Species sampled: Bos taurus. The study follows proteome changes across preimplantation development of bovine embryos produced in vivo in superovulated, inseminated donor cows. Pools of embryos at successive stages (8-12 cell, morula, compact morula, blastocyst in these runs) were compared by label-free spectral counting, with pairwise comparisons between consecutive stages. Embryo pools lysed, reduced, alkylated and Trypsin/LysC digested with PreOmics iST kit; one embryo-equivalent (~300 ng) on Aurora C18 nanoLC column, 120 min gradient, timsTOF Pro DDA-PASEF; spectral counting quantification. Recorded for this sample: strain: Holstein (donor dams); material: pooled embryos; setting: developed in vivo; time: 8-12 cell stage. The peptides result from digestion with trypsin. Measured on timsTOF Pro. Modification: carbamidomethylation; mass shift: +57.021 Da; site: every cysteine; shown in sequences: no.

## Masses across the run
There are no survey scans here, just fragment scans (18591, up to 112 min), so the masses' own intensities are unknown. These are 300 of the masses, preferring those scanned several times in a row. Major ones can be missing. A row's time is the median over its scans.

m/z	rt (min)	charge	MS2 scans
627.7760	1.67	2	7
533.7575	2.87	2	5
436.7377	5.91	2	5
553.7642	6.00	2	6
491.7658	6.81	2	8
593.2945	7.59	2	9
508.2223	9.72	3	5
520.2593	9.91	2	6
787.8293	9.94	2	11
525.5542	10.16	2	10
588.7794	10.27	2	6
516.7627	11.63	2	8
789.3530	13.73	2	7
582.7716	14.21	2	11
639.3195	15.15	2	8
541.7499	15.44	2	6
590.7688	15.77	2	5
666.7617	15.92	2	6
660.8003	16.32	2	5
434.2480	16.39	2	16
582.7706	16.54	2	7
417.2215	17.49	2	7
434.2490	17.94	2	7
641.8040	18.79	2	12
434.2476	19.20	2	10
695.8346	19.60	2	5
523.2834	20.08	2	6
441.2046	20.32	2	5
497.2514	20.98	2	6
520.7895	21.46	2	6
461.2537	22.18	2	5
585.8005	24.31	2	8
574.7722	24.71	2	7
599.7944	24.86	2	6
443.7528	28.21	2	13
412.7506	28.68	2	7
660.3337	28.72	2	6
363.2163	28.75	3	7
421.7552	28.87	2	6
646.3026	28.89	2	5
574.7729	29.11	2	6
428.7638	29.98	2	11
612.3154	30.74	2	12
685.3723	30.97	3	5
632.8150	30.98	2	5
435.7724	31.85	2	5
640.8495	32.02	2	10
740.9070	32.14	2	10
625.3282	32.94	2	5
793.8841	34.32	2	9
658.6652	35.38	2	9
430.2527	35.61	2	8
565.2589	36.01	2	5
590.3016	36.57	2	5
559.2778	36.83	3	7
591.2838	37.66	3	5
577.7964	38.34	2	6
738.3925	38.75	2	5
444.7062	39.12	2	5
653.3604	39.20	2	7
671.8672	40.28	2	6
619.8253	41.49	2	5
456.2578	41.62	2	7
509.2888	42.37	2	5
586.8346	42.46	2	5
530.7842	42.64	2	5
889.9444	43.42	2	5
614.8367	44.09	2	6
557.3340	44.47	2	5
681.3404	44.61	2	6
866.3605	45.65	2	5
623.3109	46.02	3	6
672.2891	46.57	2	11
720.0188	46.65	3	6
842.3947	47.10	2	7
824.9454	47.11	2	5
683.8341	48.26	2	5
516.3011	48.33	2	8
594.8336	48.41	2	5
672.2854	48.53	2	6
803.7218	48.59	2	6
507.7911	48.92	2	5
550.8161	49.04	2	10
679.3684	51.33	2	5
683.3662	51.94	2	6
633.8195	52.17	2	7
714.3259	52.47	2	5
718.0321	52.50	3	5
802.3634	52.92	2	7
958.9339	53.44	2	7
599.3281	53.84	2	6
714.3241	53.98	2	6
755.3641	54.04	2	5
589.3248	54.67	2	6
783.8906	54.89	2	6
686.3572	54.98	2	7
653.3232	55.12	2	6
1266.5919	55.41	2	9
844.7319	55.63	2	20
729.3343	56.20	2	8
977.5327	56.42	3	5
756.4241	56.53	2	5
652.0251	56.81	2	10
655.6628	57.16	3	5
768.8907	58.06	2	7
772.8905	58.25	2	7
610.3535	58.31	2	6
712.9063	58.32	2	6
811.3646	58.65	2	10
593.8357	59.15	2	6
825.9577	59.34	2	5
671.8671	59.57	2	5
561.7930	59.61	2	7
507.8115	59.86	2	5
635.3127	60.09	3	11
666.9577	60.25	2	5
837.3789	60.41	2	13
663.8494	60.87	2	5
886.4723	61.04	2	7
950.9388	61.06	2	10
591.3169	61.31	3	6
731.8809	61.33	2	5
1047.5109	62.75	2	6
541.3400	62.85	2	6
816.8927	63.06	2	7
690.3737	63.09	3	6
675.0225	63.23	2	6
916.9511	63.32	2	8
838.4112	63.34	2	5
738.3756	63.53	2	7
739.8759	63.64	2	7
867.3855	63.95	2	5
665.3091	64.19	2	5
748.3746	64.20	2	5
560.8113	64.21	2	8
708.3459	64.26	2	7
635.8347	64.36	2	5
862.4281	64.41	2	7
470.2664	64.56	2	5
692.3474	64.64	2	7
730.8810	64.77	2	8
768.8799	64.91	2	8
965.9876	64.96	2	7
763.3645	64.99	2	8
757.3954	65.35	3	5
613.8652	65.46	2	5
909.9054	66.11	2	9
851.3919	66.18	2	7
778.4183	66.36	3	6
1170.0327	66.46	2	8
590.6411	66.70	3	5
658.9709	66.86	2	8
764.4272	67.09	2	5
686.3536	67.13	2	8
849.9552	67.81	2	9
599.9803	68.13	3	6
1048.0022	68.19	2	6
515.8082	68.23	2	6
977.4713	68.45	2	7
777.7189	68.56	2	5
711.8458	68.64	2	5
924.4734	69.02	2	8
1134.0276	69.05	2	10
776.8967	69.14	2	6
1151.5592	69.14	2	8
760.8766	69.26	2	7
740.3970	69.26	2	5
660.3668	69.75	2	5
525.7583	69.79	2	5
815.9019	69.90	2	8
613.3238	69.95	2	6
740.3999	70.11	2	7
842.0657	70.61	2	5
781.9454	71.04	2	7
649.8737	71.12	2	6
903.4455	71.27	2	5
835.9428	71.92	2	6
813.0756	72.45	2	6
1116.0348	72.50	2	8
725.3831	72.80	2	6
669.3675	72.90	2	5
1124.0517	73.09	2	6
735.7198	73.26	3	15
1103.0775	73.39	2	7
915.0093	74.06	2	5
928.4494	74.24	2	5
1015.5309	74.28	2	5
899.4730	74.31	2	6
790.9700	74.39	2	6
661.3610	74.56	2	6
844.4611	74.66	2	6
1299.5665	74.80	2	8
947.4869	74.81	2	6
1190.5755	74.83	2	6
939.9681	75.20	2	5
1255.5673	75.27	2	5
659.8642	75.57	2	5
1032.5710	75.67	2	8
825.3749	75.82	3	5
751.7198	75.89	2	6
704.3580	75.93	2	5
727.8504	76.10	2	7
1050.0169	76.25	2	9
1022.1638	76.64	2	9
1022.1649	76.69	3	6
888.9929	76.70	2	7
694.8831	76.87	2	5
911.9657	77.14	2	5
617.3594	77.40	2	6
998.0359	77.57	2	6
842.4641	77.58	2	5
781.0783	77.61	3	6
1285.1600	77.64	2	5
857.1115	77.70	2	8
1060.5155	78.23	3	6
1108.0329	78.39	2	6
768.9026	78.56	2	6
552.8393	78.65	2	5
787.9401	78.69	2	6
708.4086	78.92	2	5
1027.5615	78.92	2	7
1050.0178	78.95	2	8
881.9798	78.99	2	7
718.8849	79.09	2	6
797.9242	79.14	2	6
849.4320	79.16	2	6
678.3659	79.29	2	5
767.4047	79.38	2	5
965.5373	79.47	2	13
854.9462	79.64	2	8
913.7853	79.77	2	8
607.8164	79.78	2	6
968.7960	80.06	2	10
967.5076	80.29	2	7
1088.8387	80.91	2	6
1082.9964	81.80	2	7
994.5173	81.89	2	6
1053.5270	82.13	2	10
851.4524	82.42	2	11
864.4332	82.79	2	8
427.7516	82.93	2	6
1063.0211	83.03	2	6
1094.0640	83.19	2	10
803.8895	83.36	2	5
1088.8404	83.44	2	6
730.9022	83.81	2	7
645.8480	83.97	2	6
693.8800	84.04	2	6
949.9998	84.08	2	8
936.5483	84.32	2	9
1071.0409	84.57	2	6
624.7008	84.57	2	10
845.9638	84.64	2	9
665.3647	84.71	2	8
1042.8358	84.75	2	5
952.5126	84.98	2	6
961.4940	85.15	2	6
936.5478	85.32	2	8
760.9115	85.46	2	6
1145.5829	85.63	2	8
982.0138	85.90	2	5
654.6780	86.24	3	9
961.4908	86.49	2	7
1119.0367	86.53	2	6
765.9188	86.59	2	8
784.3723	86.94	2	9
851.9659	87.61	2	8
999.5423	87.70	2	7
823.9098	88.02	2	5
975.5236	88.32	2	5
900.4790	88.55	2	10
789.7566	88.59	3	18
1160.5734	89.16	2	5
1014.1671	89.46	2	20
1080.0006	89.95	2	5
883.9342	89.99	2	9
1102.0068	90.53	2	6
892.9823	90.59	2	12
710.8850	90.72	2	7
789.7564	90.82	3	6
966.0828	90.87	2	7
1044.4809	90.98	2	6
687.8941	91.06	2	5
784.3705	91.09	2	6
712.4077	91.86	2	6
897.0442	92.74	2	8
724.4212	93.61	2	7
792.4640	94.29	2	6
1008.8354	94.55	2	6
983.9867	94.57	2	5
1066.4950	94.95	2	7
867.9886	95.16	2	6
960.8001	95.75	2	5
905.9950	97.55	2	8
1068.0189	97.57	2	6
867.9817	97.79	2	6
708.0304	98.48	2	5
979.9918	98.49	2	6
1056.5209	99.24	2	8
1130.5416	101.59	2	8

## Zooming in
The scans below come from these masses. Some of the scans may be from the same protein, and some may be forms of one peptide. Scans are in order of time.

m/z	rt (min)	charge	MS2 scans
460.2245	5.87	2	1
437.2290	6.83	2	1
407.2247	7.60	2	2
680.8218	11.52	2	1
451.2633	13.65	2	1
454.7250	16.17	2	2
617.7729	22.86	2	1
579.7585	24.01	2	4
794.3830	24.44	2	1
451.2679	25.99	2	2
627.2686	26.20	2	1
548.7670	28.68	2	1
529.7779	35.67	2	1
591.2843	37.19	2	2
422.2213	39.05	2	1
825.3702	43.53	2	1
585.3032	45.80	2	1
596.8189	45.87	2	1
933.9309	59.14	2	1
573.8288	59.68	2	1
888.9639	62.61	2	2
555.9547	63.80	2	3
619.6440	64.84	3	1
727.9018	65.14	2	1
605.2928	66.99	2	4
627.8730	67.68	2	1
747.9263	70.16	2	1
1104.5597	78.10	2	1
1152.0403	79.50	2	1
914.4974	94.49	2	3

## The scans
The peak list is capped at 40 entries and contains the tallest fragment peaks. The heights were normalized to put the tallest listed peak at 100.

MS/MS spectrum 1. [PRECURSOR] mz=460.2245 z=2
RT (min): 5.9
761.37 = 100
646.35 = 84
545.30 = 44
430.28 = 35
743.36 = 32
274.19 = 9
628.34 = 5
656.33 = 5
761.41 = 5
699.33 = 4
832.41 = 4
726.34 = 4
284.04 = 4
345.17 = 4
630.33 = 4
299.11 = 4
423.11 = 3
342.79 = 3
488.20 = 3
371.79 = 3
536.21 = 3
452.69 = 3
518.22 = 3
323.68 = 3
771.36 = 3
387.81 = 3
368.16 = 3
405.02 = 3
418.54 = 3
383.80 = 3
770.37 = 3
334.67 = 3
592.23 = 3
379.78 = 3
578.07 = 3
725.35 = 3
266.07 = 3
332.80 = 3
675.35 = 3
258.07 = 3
Rank 1: SADTDGVVR
Conf.: 0.99
What each peak is: {"274.19": "y2", "430.28": "y4", "545.30": "y5", "646.35": "y6", "323.68": "y6++", "761.37": "y7", "832.41": "y8", "628.34": "y6-H2O", "743.36": "y7-H2O"}

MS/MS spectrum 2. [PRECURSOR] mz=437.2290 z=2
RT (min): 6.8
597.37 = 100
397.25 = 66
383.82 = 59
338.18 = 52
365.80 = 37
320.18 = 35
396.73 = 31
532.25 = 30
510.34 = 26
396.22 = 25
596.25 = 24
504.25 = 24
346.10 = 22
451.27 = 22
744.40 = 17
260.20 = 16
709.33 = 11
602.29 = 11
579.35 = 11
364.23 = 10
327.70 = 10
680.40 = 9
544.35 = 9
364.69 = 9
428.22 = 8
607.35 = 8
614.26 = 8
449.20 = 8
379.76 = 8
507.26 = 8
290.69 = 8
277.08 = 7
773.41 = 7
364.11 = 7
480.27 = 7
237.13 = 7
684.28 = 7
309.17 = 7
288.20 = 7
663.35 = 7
Rank 1: EM(ox)SLHLK
Conf.: 0.99
What each peak is: {"260.20": "y2", "397.25": "y3", "510.34": "y4", "597.37": "y5", "744.40": "y6", "277.08": "b2", "364.11": "b3", "614.26": "b5", "579.35": "y5-H2O", "680.40": "y6-CH4SO", "346.10": "b3-H2O", "596.25": "b5-H2O", "663.35": "b6-CH4SO", "709.33": "b6-H2O", "428.22": "precursor-H2O++", "338.18": "SLH internal", "364.23": "LHL internal", "451.27": "SLHL internal"}

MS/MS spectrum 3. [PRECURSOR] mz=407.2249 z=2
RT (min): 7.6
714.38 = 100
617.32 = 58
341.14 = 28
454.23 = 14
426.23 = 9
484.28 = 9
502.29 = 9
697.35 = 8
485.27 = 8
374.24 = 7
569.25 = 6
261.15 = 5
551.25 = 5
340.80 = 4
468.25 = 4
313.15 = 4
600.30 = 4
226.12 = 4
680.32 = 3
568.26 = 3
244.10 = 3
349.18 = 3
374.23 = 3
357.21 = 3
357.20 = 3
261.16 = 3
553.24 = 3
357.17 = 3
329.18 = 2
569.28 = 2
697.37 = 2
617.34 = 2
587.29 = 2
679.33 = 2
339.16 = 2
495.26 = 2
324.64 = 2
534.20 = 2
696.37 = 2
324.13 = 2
Rank 1: VPDQLNK
Conf.: 0.99
What each peak is: {"261.15": "y2", "374.24": "y3", "502.29": "y4", "617.32": "y5", "714.38": "y6", "357.21": "y3-NH3", "485.27": "y4-NH3", "600.30": "y5-NH3", "696.37": "y6-H2O", "697.35": "y6-NH3", "349.18": "y6-NH3++", "341.14": "PDQ internal", "357.17": "DQL internal", "454.23": "PDQL internal"}

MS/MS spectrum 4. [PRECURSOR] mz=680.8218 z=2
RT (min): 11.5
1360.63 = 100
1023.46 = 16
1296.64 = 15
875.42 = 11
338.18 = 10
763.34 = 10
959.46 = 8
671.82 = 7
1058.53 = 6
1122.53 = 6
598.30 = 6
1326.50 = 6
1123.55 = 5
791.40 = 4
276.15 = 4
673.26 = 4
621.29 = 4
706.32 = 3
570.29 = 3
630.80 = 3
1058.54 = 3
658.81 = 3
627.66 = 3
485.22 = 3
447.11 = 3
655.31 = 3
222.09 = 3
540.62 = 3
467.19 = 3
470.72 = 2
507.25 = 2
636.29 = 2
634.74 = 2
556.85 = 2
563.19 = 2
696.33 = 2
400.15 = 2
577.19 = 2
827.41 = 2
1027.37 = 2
Rank 1: THVM(ox)LGAETEEK
Conf.: 0.99
What each peak is: {"276.15": "y2", "706.32": "y6", "763.34": "y7", "1023.46": "y9", "1122.53": "y10", "338.18": "b3", "485.22": "b4", "598.30": "b5", "655.31": "b6", "959.46": "y9-CH4SO", "1058.54": "y10-CH4SO", "621.29": "y11-H2O++", "791.40": "b8-CH4SO", "671.82": "precursor-H2O++", "1360.63": "precursor"}

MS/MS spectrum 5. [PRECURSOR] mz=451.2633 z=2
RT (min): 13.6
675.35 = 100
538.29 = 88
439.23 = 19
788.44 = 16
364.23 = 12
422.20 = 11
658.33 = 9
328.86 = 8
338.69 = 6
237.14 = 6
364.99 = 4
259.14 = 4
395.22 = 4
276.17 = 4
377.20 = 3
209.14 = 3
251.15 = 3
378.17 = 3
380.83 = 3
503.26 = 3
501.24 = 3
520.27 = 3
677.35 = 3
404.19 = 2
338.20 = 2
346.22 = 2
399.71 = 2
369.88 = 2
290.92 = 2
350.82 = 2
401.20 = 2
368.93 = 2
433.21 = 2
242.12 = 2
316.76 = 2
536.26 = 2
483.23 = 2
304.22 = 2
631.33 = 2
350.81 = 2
Rank 1: ILHVYTR
Conf.: 0.99
What each peak is: {"276.17": "y2", "439.23": "y3", "538.29": "y4", "675.35": "y5", "788.44": "y6", "364.23": "b3", "259.14": "y2-NH3", "422.20": "y3-NH3", "658.33": "y5-NH3", "346.22": "b3-H2O", "237.14": "HV internal", "251.15": "LH internal"}

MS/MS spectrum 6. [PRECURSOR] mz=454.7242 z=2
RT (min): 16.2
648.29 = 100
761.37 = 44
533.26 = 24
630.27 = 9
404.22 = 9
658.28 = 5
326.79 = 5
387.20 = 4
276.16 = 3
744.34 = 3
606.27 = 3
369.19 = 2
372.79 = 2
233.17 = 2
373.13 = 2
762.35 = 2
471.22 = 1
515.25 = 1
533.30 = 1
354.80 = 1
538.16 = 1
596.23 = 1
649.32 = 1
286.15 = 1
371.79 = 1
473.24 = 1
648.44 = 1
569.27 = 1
Rank 1: FQDEKNK
Conf.: 0.35
What each peak is: {"761.37": "y6", "648.29": "b5", "762.35": "b6", "744.34": "b6-H2O"}

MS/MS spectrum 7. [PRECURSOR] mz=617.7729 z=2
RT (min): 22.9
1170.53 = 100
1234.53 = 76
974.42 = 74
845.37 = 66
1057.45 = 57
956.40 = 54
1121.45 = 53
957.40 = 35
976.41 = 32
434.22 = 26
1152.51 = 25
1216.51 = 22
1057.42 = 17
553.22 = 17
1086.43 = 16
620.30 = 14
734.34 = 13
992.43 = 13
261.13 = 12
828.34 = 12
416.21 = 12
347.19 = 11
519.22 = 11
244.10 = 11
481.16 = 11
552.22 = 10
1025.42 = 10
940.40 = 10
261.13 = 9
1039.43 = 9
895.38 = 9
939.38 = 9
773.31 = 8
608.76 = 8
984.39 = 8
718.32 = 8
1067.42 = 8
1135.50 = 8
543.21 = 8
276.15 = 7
Rank 1: unassigned

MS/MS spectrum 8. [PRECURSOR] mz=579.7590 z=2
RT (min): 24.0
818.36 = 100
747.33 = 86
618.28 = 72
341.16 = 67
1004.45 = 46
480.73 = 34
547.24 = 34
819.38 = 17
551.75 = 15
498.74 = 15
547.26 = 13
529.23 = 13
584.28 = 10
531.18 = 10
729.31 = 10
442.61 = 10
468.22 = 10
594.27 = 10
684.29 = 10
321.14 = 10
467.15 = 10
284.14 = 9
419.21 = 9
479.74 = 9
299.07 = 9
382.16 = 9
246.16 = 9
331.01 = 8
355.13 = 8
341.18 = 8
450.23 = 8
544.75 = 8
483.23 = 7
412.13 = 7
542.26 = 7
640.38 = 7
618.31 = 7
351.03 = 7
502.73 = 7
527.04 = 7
Rank 1: GPWAEAEGDAR
Conf.: 0.99
What each peak is: {"246.16": "y2", "547.24": "y5", "618.28": "y6", "747.33": "y7", "818.36": "y8", "1004.45": "y9", "502.73": "y9++", "341.16": "b3", "529.23": "y5-H2O", "729.31": "y7-H2O", "594.27": "b6-H2O"}

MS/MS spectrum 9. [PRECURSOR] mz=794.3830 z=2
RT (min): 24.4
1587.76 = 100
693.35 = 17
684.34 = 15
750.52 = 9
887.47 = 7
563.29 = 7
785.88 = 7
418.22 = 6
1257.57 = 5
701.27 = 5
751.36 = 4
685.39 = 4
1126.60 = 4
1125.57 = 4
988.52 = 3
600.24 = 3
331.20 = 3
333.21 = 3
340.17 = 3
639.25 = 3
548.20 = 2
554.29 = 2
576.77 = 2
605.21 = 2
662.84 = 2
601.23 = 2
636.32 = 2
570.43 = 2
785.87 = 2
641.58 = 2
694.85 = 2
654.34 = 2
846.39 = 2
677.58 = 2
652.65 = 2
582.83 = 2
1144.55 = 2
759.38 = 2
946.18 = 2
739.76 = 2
Rank 1: SDPYHTTTGPLSPSK
Conf.: 0.99
What each peak is: {"331.20": "y3", "418.22": "y4", "685.39": "y7", "887.47": "y9", "988.52": "y10", "1125.57": "y11", "563.29": "y11++", "693.35": "y13++", "600.24": "b5", "701.27": "b6", "1257.57": "b12", "554.29": "y11-H2O++", "636.32": "y12-NH3++", "684.34": "y13-H2O++", "576.77": "b11-H2O++", "785.87": "precursor-NH3++", "1587.76": "precursor"}

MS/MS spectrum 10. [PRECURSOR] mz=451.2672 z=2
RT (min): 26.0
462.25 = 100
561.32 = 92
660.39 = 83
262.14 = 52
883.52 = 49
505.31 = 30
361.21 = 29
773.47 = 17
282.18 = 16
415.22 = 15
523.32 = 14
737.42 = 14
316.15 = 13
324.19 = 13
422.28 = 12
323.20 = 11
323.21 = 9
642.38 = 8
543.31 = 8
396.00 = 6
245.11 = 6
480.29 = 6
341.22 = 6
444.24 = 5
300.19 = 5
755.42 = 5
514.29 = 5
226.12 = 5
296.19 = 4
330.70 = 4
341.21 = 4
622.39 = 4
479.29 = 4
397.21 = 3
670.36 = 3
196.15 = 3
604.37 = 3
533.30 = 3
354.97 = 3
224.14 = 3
Rank 1: QLVVTVDK
Conf.: 0.99
What each peak is: {"262.14": "y2", "361.21": "y3", "462.25": "y4", "561.32": "y5", "660.39": "y6", "330.70": "y6++", "773.47": "y7", "341.21": "b3", "755.42": "b7", "245.11": "y2-NH3", "444.24": "y4-H2O", "543.31": "y5-H2O", "642.38": "y6-H2O", "323.20": "b3-H2O", "324.19": "b3-NH3", "422.28": "b4-H2O", "523.32": "b5-H2O", "622.39": "b6-H2O", "737.42": "b7-H2O", "282.18": "VVT-H2O internal", "300.19": "VVT internal", "316.15": "TVD internal", "415.22": "VTVD internal"}

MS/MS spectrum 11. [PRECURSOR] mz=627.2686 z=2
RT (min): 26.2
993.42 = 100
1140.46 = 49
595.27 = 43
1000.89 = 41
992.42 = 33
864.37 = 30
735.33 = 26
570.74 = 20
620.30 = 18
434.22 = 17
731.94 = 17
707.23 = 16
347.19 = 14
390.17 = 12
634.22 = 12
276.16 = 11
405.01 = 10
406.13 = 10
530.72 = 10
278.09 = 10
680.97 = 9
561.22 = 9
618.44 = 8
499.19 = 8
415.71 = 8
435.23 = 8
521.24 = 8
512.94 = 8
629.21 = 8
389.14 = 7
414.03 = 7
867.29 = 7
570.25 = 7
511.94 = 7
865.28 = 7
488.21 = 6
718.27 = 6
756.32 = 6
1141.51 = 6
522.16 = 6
Rank 1: LM(ox)EEN(deam)WSAEK
Conf.: 0.99
What each peak is: {"276.16": "y2", "347.19": "y3", "434.22": "y4", "620.30": "y5", "735.33": "y6", "864.37": "y7", "993.42": "y8", "1140.46": "y9", "570.74": "y9++", "390.17": "b3", "488.21": "y8-H2O++", "756.32": "b6-CH4SO", "595.27": "precursor-CH4SO++", "389.14": "N(deam)WS internal", "406.13": "M(ox)EE internal"}

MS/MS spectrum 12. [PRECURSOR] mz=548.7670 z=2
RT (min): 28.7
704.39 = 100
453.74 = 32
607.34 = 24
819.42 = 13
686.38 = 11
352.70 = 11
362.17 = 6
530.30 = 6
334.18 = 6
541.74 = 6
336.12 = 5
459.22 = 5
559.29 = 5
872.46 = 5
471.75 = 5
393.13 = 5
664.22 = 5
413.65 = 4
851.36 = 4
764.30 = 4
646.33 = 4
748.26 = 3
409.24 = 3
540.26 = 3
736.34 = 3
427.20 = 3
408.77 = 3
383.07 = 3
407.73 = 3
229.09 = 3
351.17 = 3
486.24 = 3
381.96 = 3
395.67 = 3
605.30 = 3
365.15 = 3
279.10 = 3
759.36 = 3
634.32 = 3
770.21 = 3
Rank 1: GGYDPPTYVK
Conf.: 0.99
What each peak is: {"409.24": "y3", "607.34": "y5", "704.39": "y6", "352.70": "y6++", "819.42": "y7", "393.13": "b4", "851.36": "b8", "686.38": "y6-H2O", "540.26": "precursor-NH3++", "279.10": "YD internal", "459.22": "PPTY internal"}

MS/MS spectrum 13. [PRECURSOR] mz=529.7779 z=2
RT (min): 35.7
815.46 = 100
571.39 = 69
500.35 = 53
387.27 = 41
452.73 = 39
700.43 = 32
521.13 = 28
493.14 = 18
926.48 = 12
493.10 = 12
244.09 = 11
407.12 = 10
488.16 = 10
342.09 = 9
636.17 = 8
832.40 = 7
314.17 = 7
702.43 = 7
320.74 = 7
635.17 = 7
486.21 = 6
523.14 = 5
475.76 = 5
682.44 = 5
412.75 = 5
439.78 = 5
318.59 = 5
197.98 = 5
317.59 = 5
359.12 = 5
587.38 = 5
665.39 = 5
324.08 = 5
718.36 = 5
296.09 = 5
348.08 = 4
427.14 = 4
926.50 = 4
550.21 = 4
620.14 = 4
Rank 1: DQDEAIVLR
Conf.: 0.99
What each peak is: {"387.27": "y3", "500.35": "y4", "571.39": "y5", "700.43": "y6", "815.46": "y7", "244.09": "b2", "359.12": "b3", "488.16": "b4", "926.50": "y8-NH3", "342.09": "b3-NH3", "314.17": "EAI internal"}

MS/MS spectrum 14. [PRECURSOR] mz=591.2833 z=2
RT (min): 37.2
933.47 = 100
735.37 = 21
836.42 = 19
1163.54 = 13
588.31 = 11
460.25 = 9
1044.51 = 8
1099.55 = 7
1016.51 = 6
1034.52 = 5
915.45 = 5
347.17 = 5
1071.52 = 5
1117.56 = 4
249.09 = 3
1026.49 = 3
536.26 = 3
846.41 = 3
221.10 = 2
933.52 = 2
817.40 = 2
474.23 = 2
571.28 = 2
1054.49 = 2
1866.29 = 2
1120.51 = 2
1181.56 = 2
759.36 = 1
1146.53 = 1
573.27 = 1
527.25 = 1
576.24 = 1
Rank 1: M(ox)TPTFQLGDR
Conf.: 0.99
What each peak is: {"347.17": "y3", "460.25": "y4", "588.31": "y5", "735.37": "y6", "836.42": "y7", "933.47": "y8", "1034.52": "y9", "249.09": "b2", "571.28": "y5-NH3", "1016.51": "y9-H2O", "576.24": "b5-H2O", "221.10": "a2", "1181.56": "precursor", "474.23": "PTFQ internal"}

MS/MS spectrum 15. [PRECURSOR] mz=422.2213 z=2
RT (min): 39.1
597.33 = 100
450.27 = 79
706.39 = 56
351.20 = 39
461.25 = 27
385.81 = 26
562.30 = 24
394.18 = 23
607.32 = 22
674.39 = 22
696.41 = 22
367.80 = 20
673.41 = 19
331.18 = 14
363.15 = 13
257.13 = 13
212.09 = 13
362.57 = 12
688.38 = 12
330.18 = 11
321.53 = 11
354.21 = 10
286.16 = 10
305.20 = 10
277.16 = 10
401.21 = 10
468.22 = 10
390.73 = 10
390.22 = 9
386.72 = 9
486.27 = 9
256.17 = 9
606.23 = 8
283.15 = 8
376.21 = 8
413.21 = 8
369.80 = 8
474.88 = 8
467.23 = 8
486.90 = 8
Rank 1: M(ox)VFVGFK
Conf.: 0.99
What each peak is: {"351.20": "y3", "450.27": "y4", "597.33": "y5", "696.41": "y6", "394.18": "b3", "330.18": "b3-CH4SO", "486.27": "b5-CH4SO", "390.22": "precursor-CH4SO++"}

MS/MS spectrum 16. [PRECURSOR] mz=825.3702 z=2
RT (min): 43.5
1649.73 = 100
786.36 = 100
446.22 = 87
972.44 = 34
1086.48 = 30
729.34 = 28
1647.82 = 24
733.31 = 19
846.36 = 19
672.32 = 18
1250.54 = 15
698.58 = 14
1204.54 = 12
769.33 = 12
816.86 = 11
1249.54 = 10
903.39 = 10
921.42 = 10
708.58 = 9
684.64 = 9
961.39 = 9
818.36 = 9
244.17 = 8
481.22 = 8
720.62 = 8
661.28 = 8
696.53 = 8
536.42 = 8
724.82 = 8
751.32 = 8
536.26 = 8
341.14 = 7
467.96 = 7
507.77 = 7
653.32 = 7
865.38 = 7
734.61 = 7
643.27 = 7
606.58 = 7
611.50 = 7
Rank 1: LASEYNWGGPEPSDK
Conf.: 0.99
What each peak is: {"446.22": "y4", "672.32": "y6", "729.34": "y7", "786.36": "y8", "972.44": "y9", "1086.48": "y10", "1249.54": "y11", "733.31": "y13++", "921.42": "b8", "1204.54": "b11", "769.33": "y8-NH3", "661.28": "b6-NH3", "846.36": "b7-H2O", "903.39": "b8-H2O", "961.39": "b9-NH3", "244.17": "a3", "816.86": "precursor-NH3++", "1649.73": "precursor", "341.14": "GGPE internal", "1250.54": "y11 iso1"}

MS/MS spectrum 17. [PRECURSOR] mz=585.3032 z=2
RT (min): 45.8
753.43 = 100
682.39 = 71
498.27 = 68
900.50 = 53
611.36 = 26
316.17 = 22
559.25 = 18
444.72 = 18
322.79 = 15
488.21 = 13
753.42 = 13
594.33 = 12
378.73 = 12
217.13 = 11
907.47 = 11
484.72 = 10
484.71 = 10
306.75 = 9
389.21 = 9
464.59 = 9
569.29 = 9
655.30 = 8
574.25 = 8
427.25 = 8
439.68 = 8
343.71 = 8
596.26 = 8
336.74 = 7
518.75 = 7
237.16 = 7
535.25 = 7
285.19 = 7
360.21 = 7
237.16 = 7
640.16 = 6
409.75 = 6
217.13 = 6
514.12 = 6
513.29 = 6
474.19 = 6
Rank 1: GDPFAALSVHR
Conf.: 0.99
What each peak is: {"498.27": "y4", "611.36": "y5", "682.39": "y6", "753.43": "y7", "900.50": "y8", "488.21": "b5", "559.25": "b6", "594.33": "y5-NH3", "316.17": "PFA internal"}

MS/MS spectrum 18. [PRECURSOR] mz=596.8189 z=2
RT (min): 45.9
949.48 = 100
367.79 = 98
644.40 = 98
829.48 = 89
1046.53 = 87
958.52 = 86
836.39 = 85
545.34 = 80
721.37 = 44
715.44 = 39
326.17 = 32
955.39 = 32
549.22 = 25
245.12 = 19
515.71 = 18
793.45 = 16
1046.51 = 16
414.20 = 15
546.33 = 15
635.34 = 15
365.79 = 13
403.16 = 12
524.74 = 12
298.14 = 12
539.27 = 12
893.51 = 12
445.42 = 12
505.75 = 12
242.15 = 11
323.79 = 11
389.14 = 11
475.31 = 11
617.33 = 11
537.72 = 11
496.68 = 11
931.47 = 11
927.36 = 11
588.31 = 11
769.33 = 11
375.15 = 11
Rank 1: AYENAVGILSR
Conf.: 0.99
What each peak is: {"545.34": "y5", "644.40": "y6", "715.44": "y7", "829.48": "y8", "958.52": "y9", "549.22": "b5", "931.47": "b9", "245.12": "y2-NH3", "588.31": "precursor-NH3++"}

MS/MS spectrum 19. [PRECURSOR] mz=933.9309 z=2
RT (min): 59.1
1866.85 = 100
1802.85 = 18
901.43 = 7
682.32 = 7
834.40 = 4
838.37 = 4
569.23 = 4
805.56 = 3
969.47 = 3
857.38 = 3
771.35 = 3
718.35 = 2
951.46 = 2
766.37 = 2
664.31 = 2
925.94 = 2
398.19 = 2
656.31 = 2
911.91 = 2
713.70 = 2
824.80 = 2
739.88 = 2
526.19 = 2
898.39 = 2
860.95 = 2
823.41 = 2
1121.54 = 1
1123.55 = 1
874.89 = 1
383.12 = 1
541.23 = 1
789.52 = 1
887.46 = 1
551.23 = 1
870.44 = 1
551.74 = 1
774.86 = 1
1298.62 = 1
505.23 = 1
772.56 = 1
Rank 1: (ac)-M(ox)LEHLSSLPTQM(ox)DYK
Conf.: 0.90
What each peak is: {"898.39": "y7", "1298.62": "y11", "718.35": "y12++", "569.23": "b4", "682.32": "b5", "969.47": "b8", "834.40": "y7-CH4SO", "1121.54": "y10-CH4SO", "551.23": "b4-H2O", "664.31": "b5-H2O", "838.37": "b7-H2O", "951.46": "b8-H2O", "1866.85": "precursor"}

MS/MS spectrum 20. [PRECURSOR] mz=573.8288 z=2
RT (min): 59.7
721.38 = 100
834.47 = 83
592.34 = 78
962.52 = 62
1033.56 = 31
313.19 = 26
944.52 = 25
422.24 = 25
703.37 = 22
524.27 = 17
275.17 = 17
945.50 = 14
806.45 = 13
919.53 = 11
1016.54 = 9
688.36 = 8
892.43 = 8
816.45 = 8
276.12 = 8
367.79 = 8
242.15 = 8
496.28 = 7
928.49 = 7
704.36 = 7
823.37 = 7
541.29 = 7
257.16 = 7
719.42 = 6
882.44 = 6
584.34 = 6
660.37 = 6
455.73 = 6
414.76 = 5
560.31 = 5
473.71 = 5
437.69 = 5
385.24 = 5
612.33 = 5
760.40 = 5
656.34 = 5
Rank 1: LAQIEGLFQK
Conf.: 0.99
What each peak is: {"275.17": "y2", "422.24": "y3", "592.34": "y5", "721.38": "y6", "834.47": "y7", "962.52": "y8", "1033.56": "y9", "313.19": "b3", "612.33": "b6", "257.16": "y2-H2O", "703.37": "y6-H2O", "704.36": "y6-NH3", "816.45": "y7-H2O", "944.52": "y8-H2O", "945.50": "y8-NH3", "1016.54": "y9-NH3", "584.34": "a6", "242.15": "QI internal"}

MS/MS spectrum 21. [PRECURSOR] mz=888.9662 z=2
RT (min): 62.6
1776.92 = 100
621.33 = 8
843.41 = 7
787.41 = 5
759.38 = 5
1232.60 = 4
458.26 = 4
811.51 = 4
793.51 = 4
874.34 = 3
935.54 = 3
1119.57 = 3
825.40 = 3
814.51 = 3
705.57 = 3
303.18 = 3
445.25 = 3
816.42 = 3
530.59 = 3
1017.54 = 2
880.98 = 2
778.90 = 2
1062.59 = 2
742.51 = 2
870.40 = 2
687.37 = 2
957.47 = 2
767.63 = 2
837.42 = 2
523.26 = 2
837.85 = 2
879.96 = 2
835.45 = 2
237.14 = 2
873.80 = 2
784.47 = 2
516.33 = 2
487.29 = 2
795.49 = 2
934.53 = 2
Rank 1: VHLGDVISIQPCPDVK
Conf.: 0.90
What each peak is: {"458.26": "y4", "843.41": "y7", "237.14": "b2", "621.33": "b6", "934.53": "b9", "1062.59": "b10", "825.40": "y7-H2O", "879.96": "precursor-H2O++", "1776.92": "precursor"}

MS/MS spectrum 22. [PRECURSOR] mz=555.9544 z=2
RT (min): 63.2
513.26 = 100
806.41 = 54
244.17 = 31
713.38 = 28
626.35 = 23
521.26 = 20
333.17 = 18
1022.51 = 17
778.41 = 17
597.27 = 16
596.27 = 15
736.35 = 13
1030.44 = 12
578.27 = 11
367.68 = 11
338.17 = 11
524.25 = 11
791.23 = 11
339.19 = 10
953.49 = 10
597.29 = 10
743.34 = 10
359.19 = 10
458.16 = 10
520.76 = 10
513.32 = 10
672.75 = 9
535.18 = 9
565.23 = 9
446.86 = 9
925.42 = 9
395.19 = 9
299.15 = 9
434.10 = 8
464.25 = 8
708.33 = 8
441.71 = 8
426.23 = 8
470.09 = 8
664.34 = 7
Rank 1: unknown
Some peaks fit a peptide that may have been co-isolated: VTGHNSPLFSLPGDPK [z=3] - y2 244.17, y5 513.26, y6 626.35, y7 713.38, b8 806.41, b9 953.49

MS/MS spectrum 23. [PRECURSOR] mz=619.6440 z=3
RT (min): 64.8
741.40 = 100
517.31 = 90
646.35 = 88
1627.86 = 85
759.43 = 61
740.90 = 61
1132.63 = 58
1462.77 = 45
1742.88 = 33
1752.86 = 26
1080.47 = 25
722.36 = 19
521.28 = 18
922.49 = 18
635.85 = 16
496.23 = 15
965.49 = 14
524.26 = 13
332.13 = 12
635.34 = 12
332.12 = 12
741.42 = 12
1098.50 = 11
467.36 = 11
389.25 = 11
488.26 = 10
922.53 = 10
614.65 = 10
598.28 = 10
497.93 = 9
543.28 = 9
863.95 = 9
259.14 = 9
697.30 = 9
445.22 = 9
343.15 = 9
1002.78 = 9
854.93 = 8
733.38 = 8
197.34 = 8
Rank 1: NDFPNHPLYLEGALTR
Conf.: 0.99
What each peak is: {"389.25": "y3", "517.31": "y5", "646.35": "y6", "759.43": "y7", "922.49": "y8", "1132.63": "y10", "635.34": "y11++", "740.90": "y13++", "1627.86": "y14", "1742.88": "y15", "1098.50": "b9", "259.14": "y2-NH3", "741.42": "y7-H2O", "1462.77": "y13-H2O", "1080.47": "b9-H2O", "496.23": "FPNH internal", "722.36": "PNHPLY internal", "635.85": "y11++ iso1", "741.40": "y13++ iso1"}

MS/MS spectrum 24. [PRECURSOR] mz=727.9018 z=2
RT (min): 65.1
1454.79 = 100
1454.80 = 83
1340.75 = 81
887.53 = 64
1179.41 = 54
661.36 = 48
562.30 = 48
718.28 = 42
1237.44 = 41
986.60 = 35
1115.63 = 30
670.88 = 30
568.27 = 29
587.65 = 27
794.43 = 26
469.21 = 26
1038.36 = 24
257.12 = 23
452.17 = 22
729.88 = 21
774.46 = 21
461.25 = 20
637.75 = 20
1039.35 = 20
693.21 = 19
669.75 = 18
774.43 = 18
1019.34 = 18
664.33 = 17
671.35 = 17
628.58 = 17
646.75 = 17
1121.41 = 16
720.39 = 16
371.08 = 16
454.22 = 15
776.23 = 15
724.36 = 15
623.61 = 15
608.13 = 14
Rank 1: NPQEVLIVTWQK
Conf.: 0.99
What each peak is: {"461.25": "y3", "562.30": "y4", "661.36": "y5", "774.46": "y6", "887.53": "y7", "986.60": "y8", "1115.63": "y9", "1340.75": "y11", "670.88": "y11++", "469.21": "b4", "568.27": "b5", "794.43": "b7", "452.17": "b4-NH3", "664.33": "b6-NH3", "1454.79": "precursor"}

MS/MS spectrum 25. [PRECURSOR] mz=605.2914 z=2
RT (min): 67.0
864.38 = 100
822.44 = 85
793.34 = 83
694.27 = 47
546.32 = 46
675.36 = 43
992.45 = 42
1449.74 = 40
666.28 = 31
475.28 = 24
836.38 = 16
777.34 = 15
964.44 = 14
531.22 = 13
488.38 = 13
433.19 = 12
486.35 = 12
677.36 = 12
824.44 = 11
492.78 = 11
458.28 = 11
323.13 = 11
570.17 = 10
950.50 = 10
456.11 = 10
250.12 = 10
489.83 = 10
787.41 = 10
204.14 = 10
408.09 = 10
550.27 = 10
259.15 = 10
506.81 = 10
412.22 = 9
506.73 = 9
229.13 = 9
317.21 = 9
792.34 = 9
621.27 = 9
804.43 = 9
Rank 1: no peptide assigned

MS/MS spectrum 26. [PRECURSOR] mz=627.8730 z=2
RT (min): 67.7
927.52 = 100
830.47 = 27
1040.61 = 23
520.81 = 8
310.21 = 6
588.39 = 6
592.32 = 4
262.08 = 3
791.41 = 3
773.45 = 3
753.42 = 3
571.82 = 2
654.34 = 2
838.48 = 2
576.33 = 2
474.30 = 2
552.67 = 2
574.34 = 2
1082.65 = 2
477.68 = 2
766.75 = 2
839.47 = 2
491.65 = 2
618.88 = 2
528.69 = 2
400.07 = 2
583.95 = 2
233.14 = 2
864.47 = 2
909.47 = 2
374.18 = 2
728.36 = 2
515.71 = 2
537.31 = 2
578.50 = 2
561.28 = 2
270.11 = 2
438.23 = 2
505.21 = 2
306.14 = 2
Rank 1: LTLPGDKNRLK
Conf.: 0.90
What each peak is: {"773.45": "y6", "830.47": "y7", "927.52": "y8", "1040.61": "y9", "520.81": "y9++", "270.11": "PGD internal"}

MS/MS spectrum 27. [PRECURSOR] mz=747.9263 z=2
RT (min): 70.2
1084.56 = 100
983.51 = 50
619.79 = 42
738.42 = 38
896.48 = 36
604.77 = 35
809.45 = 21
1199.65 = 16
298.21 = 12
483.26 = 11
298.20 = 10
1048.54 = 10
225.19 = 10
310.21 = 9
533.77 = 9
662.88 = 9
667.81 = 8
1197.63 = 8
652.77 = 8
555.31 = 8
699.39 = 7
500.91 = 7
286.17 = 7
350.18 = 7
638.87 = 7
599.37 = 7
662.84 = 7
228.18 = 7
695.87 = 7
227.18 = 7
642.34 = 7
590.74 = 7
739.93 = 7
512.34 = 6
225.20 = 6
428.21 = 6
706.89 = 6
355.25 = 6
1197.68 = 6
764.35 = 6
Rank 1: ALLLTSSATVYSIR
Conf.: 0.90
What each peak is: {"738.42": "y6", "809.45": "y7", "896.48": "y8", "983.51": "y9", "1084.56": "y10", "1197.63": "y11", "298.21": "b3", "512.34": "b5", "599.37": "b6", "483.26": "y9-H2O++", "533.77": "y10-H2O++"}

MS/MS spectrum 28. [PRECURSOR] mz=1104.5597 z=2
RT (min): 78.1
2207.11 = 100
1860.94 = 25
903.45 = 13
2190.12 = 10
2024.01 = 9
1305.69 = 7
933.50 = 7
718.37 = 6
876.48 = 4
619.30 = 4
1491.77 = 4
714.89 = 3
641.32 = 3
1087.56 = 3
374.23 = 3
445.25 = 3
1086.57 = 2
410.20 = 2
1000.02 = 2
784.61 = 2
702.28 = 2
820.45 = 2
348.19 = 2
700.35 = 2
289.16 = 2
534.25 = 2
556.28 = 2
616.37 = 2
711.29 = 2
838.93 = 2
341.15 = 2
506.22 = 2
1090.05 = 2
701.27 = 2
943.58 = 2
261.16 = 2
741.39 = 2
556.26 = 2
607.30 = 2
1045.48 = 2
Rank 1: ALYPSSVGQPFQGPYLEINK
Conf.: 0.99
What each peak is: {"261.16": "y2", "374.23": "y3", "616.37": "y5", "876.48": "y7", "933.50": "y8", "1305.69": "y11", "838.93": "y15++", "1860.94": "y17", "2024.01": "y18", "348.19": "b3", "445.25": "b4", "619.30": "b6", "718.37": "b7", "903.45": "b9", "700.35": "b7-H2O"}

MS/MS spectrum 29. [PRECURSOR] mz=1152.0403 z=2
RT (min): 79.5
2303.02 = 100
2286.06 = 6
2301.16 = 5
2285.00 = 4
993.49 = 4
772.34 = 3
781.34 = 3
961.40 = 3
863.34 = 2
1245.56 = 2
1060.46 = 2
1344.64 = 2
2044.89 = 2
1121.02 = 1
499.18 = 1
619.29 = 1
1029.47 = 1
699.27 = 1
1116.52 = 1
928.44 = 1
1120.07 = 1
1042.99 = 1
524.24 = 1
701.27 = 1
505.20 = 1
Rank 1: FADNGIGLTLASGGTFPYDDGSK
Conf.: 0.60
What each peak is: {"781.34": "y7", "1029.47": "y9", "928.44": "y19++", "1042.99": "y21++", "505.20": "b5"}

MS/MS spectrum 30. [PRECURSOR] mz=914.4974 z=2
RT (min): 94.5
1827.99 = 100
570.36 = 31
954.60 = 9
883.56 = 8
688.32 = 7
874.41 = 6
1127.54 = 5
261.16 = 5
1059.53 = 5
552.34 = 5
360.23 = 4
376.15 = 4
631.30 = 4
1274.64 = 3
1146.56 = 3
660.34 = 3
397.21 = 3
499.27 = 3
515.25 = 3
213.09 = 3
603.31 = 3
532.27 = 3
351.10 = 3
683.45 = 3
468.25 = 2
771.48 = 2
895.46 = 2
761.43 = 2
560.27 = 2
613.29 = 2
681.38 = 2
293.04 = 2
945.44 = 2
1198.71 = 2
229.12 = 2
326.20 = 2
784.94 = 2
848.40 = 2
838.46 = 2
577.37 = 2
Rank 1: YPDLAAGWALSIPLVNK
Conf.: 0.99
What each peak is: {"261.16": "y2", "360.23": "y3", "570.36": "y5", "683.45": "y6", "883.56": "y8", "954.60": "y9", "376.15": "b3", "560.27": "b5", "631.30": "b6", "688.32": "b7", "874.41": "b8", "945.44": "b9", "613.29": "b6-H2O", "1127.54": "b11-H2O", "532.27": "a5", "603.31": "a6", "660.34": "a7", "1827.99": "precursor", "397.21": "PDLA internal", "468.25": "PDLAA internal"}

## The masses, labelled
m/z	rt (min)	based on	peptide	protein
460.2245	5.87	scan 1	SADTDGVVR	ZP3
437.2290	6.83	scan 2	EM(ox)SLHLK	NACHT domain-containing protein (A0A3Q1MRD1)
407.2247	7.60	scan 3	VPDQLNK	ZP3
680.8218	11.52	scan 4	THVM(ox)LGAETEEK	WASHC1
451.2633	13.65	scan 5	ILHVYTR	ADAMTS5
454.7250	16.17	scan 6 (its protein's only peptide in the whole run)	FQDEKNK (only a guess)	SLC16A10, if the peptide is right (rests on one peptide)
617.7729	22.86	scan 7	unknown	-
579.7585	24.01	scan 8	GPWAEAEGDAR	ADAMTS5
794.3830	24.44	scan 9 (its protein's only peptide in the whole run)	SDPYHTTTGPLSPSK	GJA1 (rests on one peptide)
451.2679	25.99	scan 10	QLVVTVDK	ZP3
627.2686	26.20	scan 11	LM(ox)EEN(deam)WSAEK	ZP3
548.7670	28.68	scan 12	GGYDPPTYVK	CEMIP
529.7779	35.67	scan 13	DQDEAIVLR	CEMIP
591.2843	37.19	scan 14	M(ox)TPTFQLGDR	ZP3
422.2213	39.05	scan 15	M(ox)VFVGFK	CEMIP
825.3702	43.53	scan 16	LASEYNWGGPEPSDK	SCYL1
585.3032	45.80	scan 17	GDPFAALSVHR	a variant or close relative of SCYL1
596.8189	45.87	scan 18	AYENAVGILSR	GOLGA3
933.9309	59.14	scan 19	(ac)-M(ox)LEHLSSLPTQM(ox)DYK	SPCS1
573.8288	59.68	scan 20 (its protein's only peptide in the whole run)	LAQIEGLFQK	TM7SF3 (rests on one peptide)
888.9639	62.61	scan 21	VHLGDVISIQPCPDVK	VCP
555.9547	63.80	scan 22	unknown	-
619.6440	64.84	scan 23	NDFPNHPLYLEGALTR	CEMIP
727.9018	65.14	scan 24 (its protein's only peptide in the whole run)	NPQEVLIVTWQK	CD200 (rests on one peptide)
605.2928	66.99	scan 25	unknown	-
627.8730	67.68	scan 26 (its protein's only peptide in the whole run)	LTLPGDKNRLK	ZFC3H1 (rests on one peptide)
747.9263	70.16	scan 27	ALLLTSSATVYSIR	CEMIP
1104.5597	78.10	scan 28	ALYPSSVGQPFQGPYLEINK	MYO1B
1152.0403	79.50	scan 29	FADNGIGLTLASGGTFPYDDGSK (uncertain)	CEMIP, if the peptide is right
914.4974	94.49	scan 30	YPDLAAGWALSIPLVNK	B3GLCT

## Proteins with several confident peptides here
- Scans 1, 3, 10, 11 and 14: 5 peptides of Zona pellucida sperm-binding protein 3 (ZP3, P48830). These scans cover residues 49-56, 82-90, 175-194 and 291-297 of its 421 residues.
- Scans 5 and 8: 2 peptides of A disintegrin and metalloproteinase with thrombospondin motifs 5 (ADAMTS5, F1MRZ2). These scans cover residues 173-183 and 192-198 of its 934 residues.
- Scans 12, 13, 15, 23 and 27: 5 peptides of hyaluronoglucosaminidase (CEMIP, A0A3Q1NM28). These scans cover residues 133-146, 157-165, 639-648, 1091-1106 and 1392-1398 of its 1431 residues. Scan 29 may belong here too.
- Scans 16 and 17: 2 peptides of N-terminal kinase-like protein (SCYL1, A6QLH6) or of its close relatives.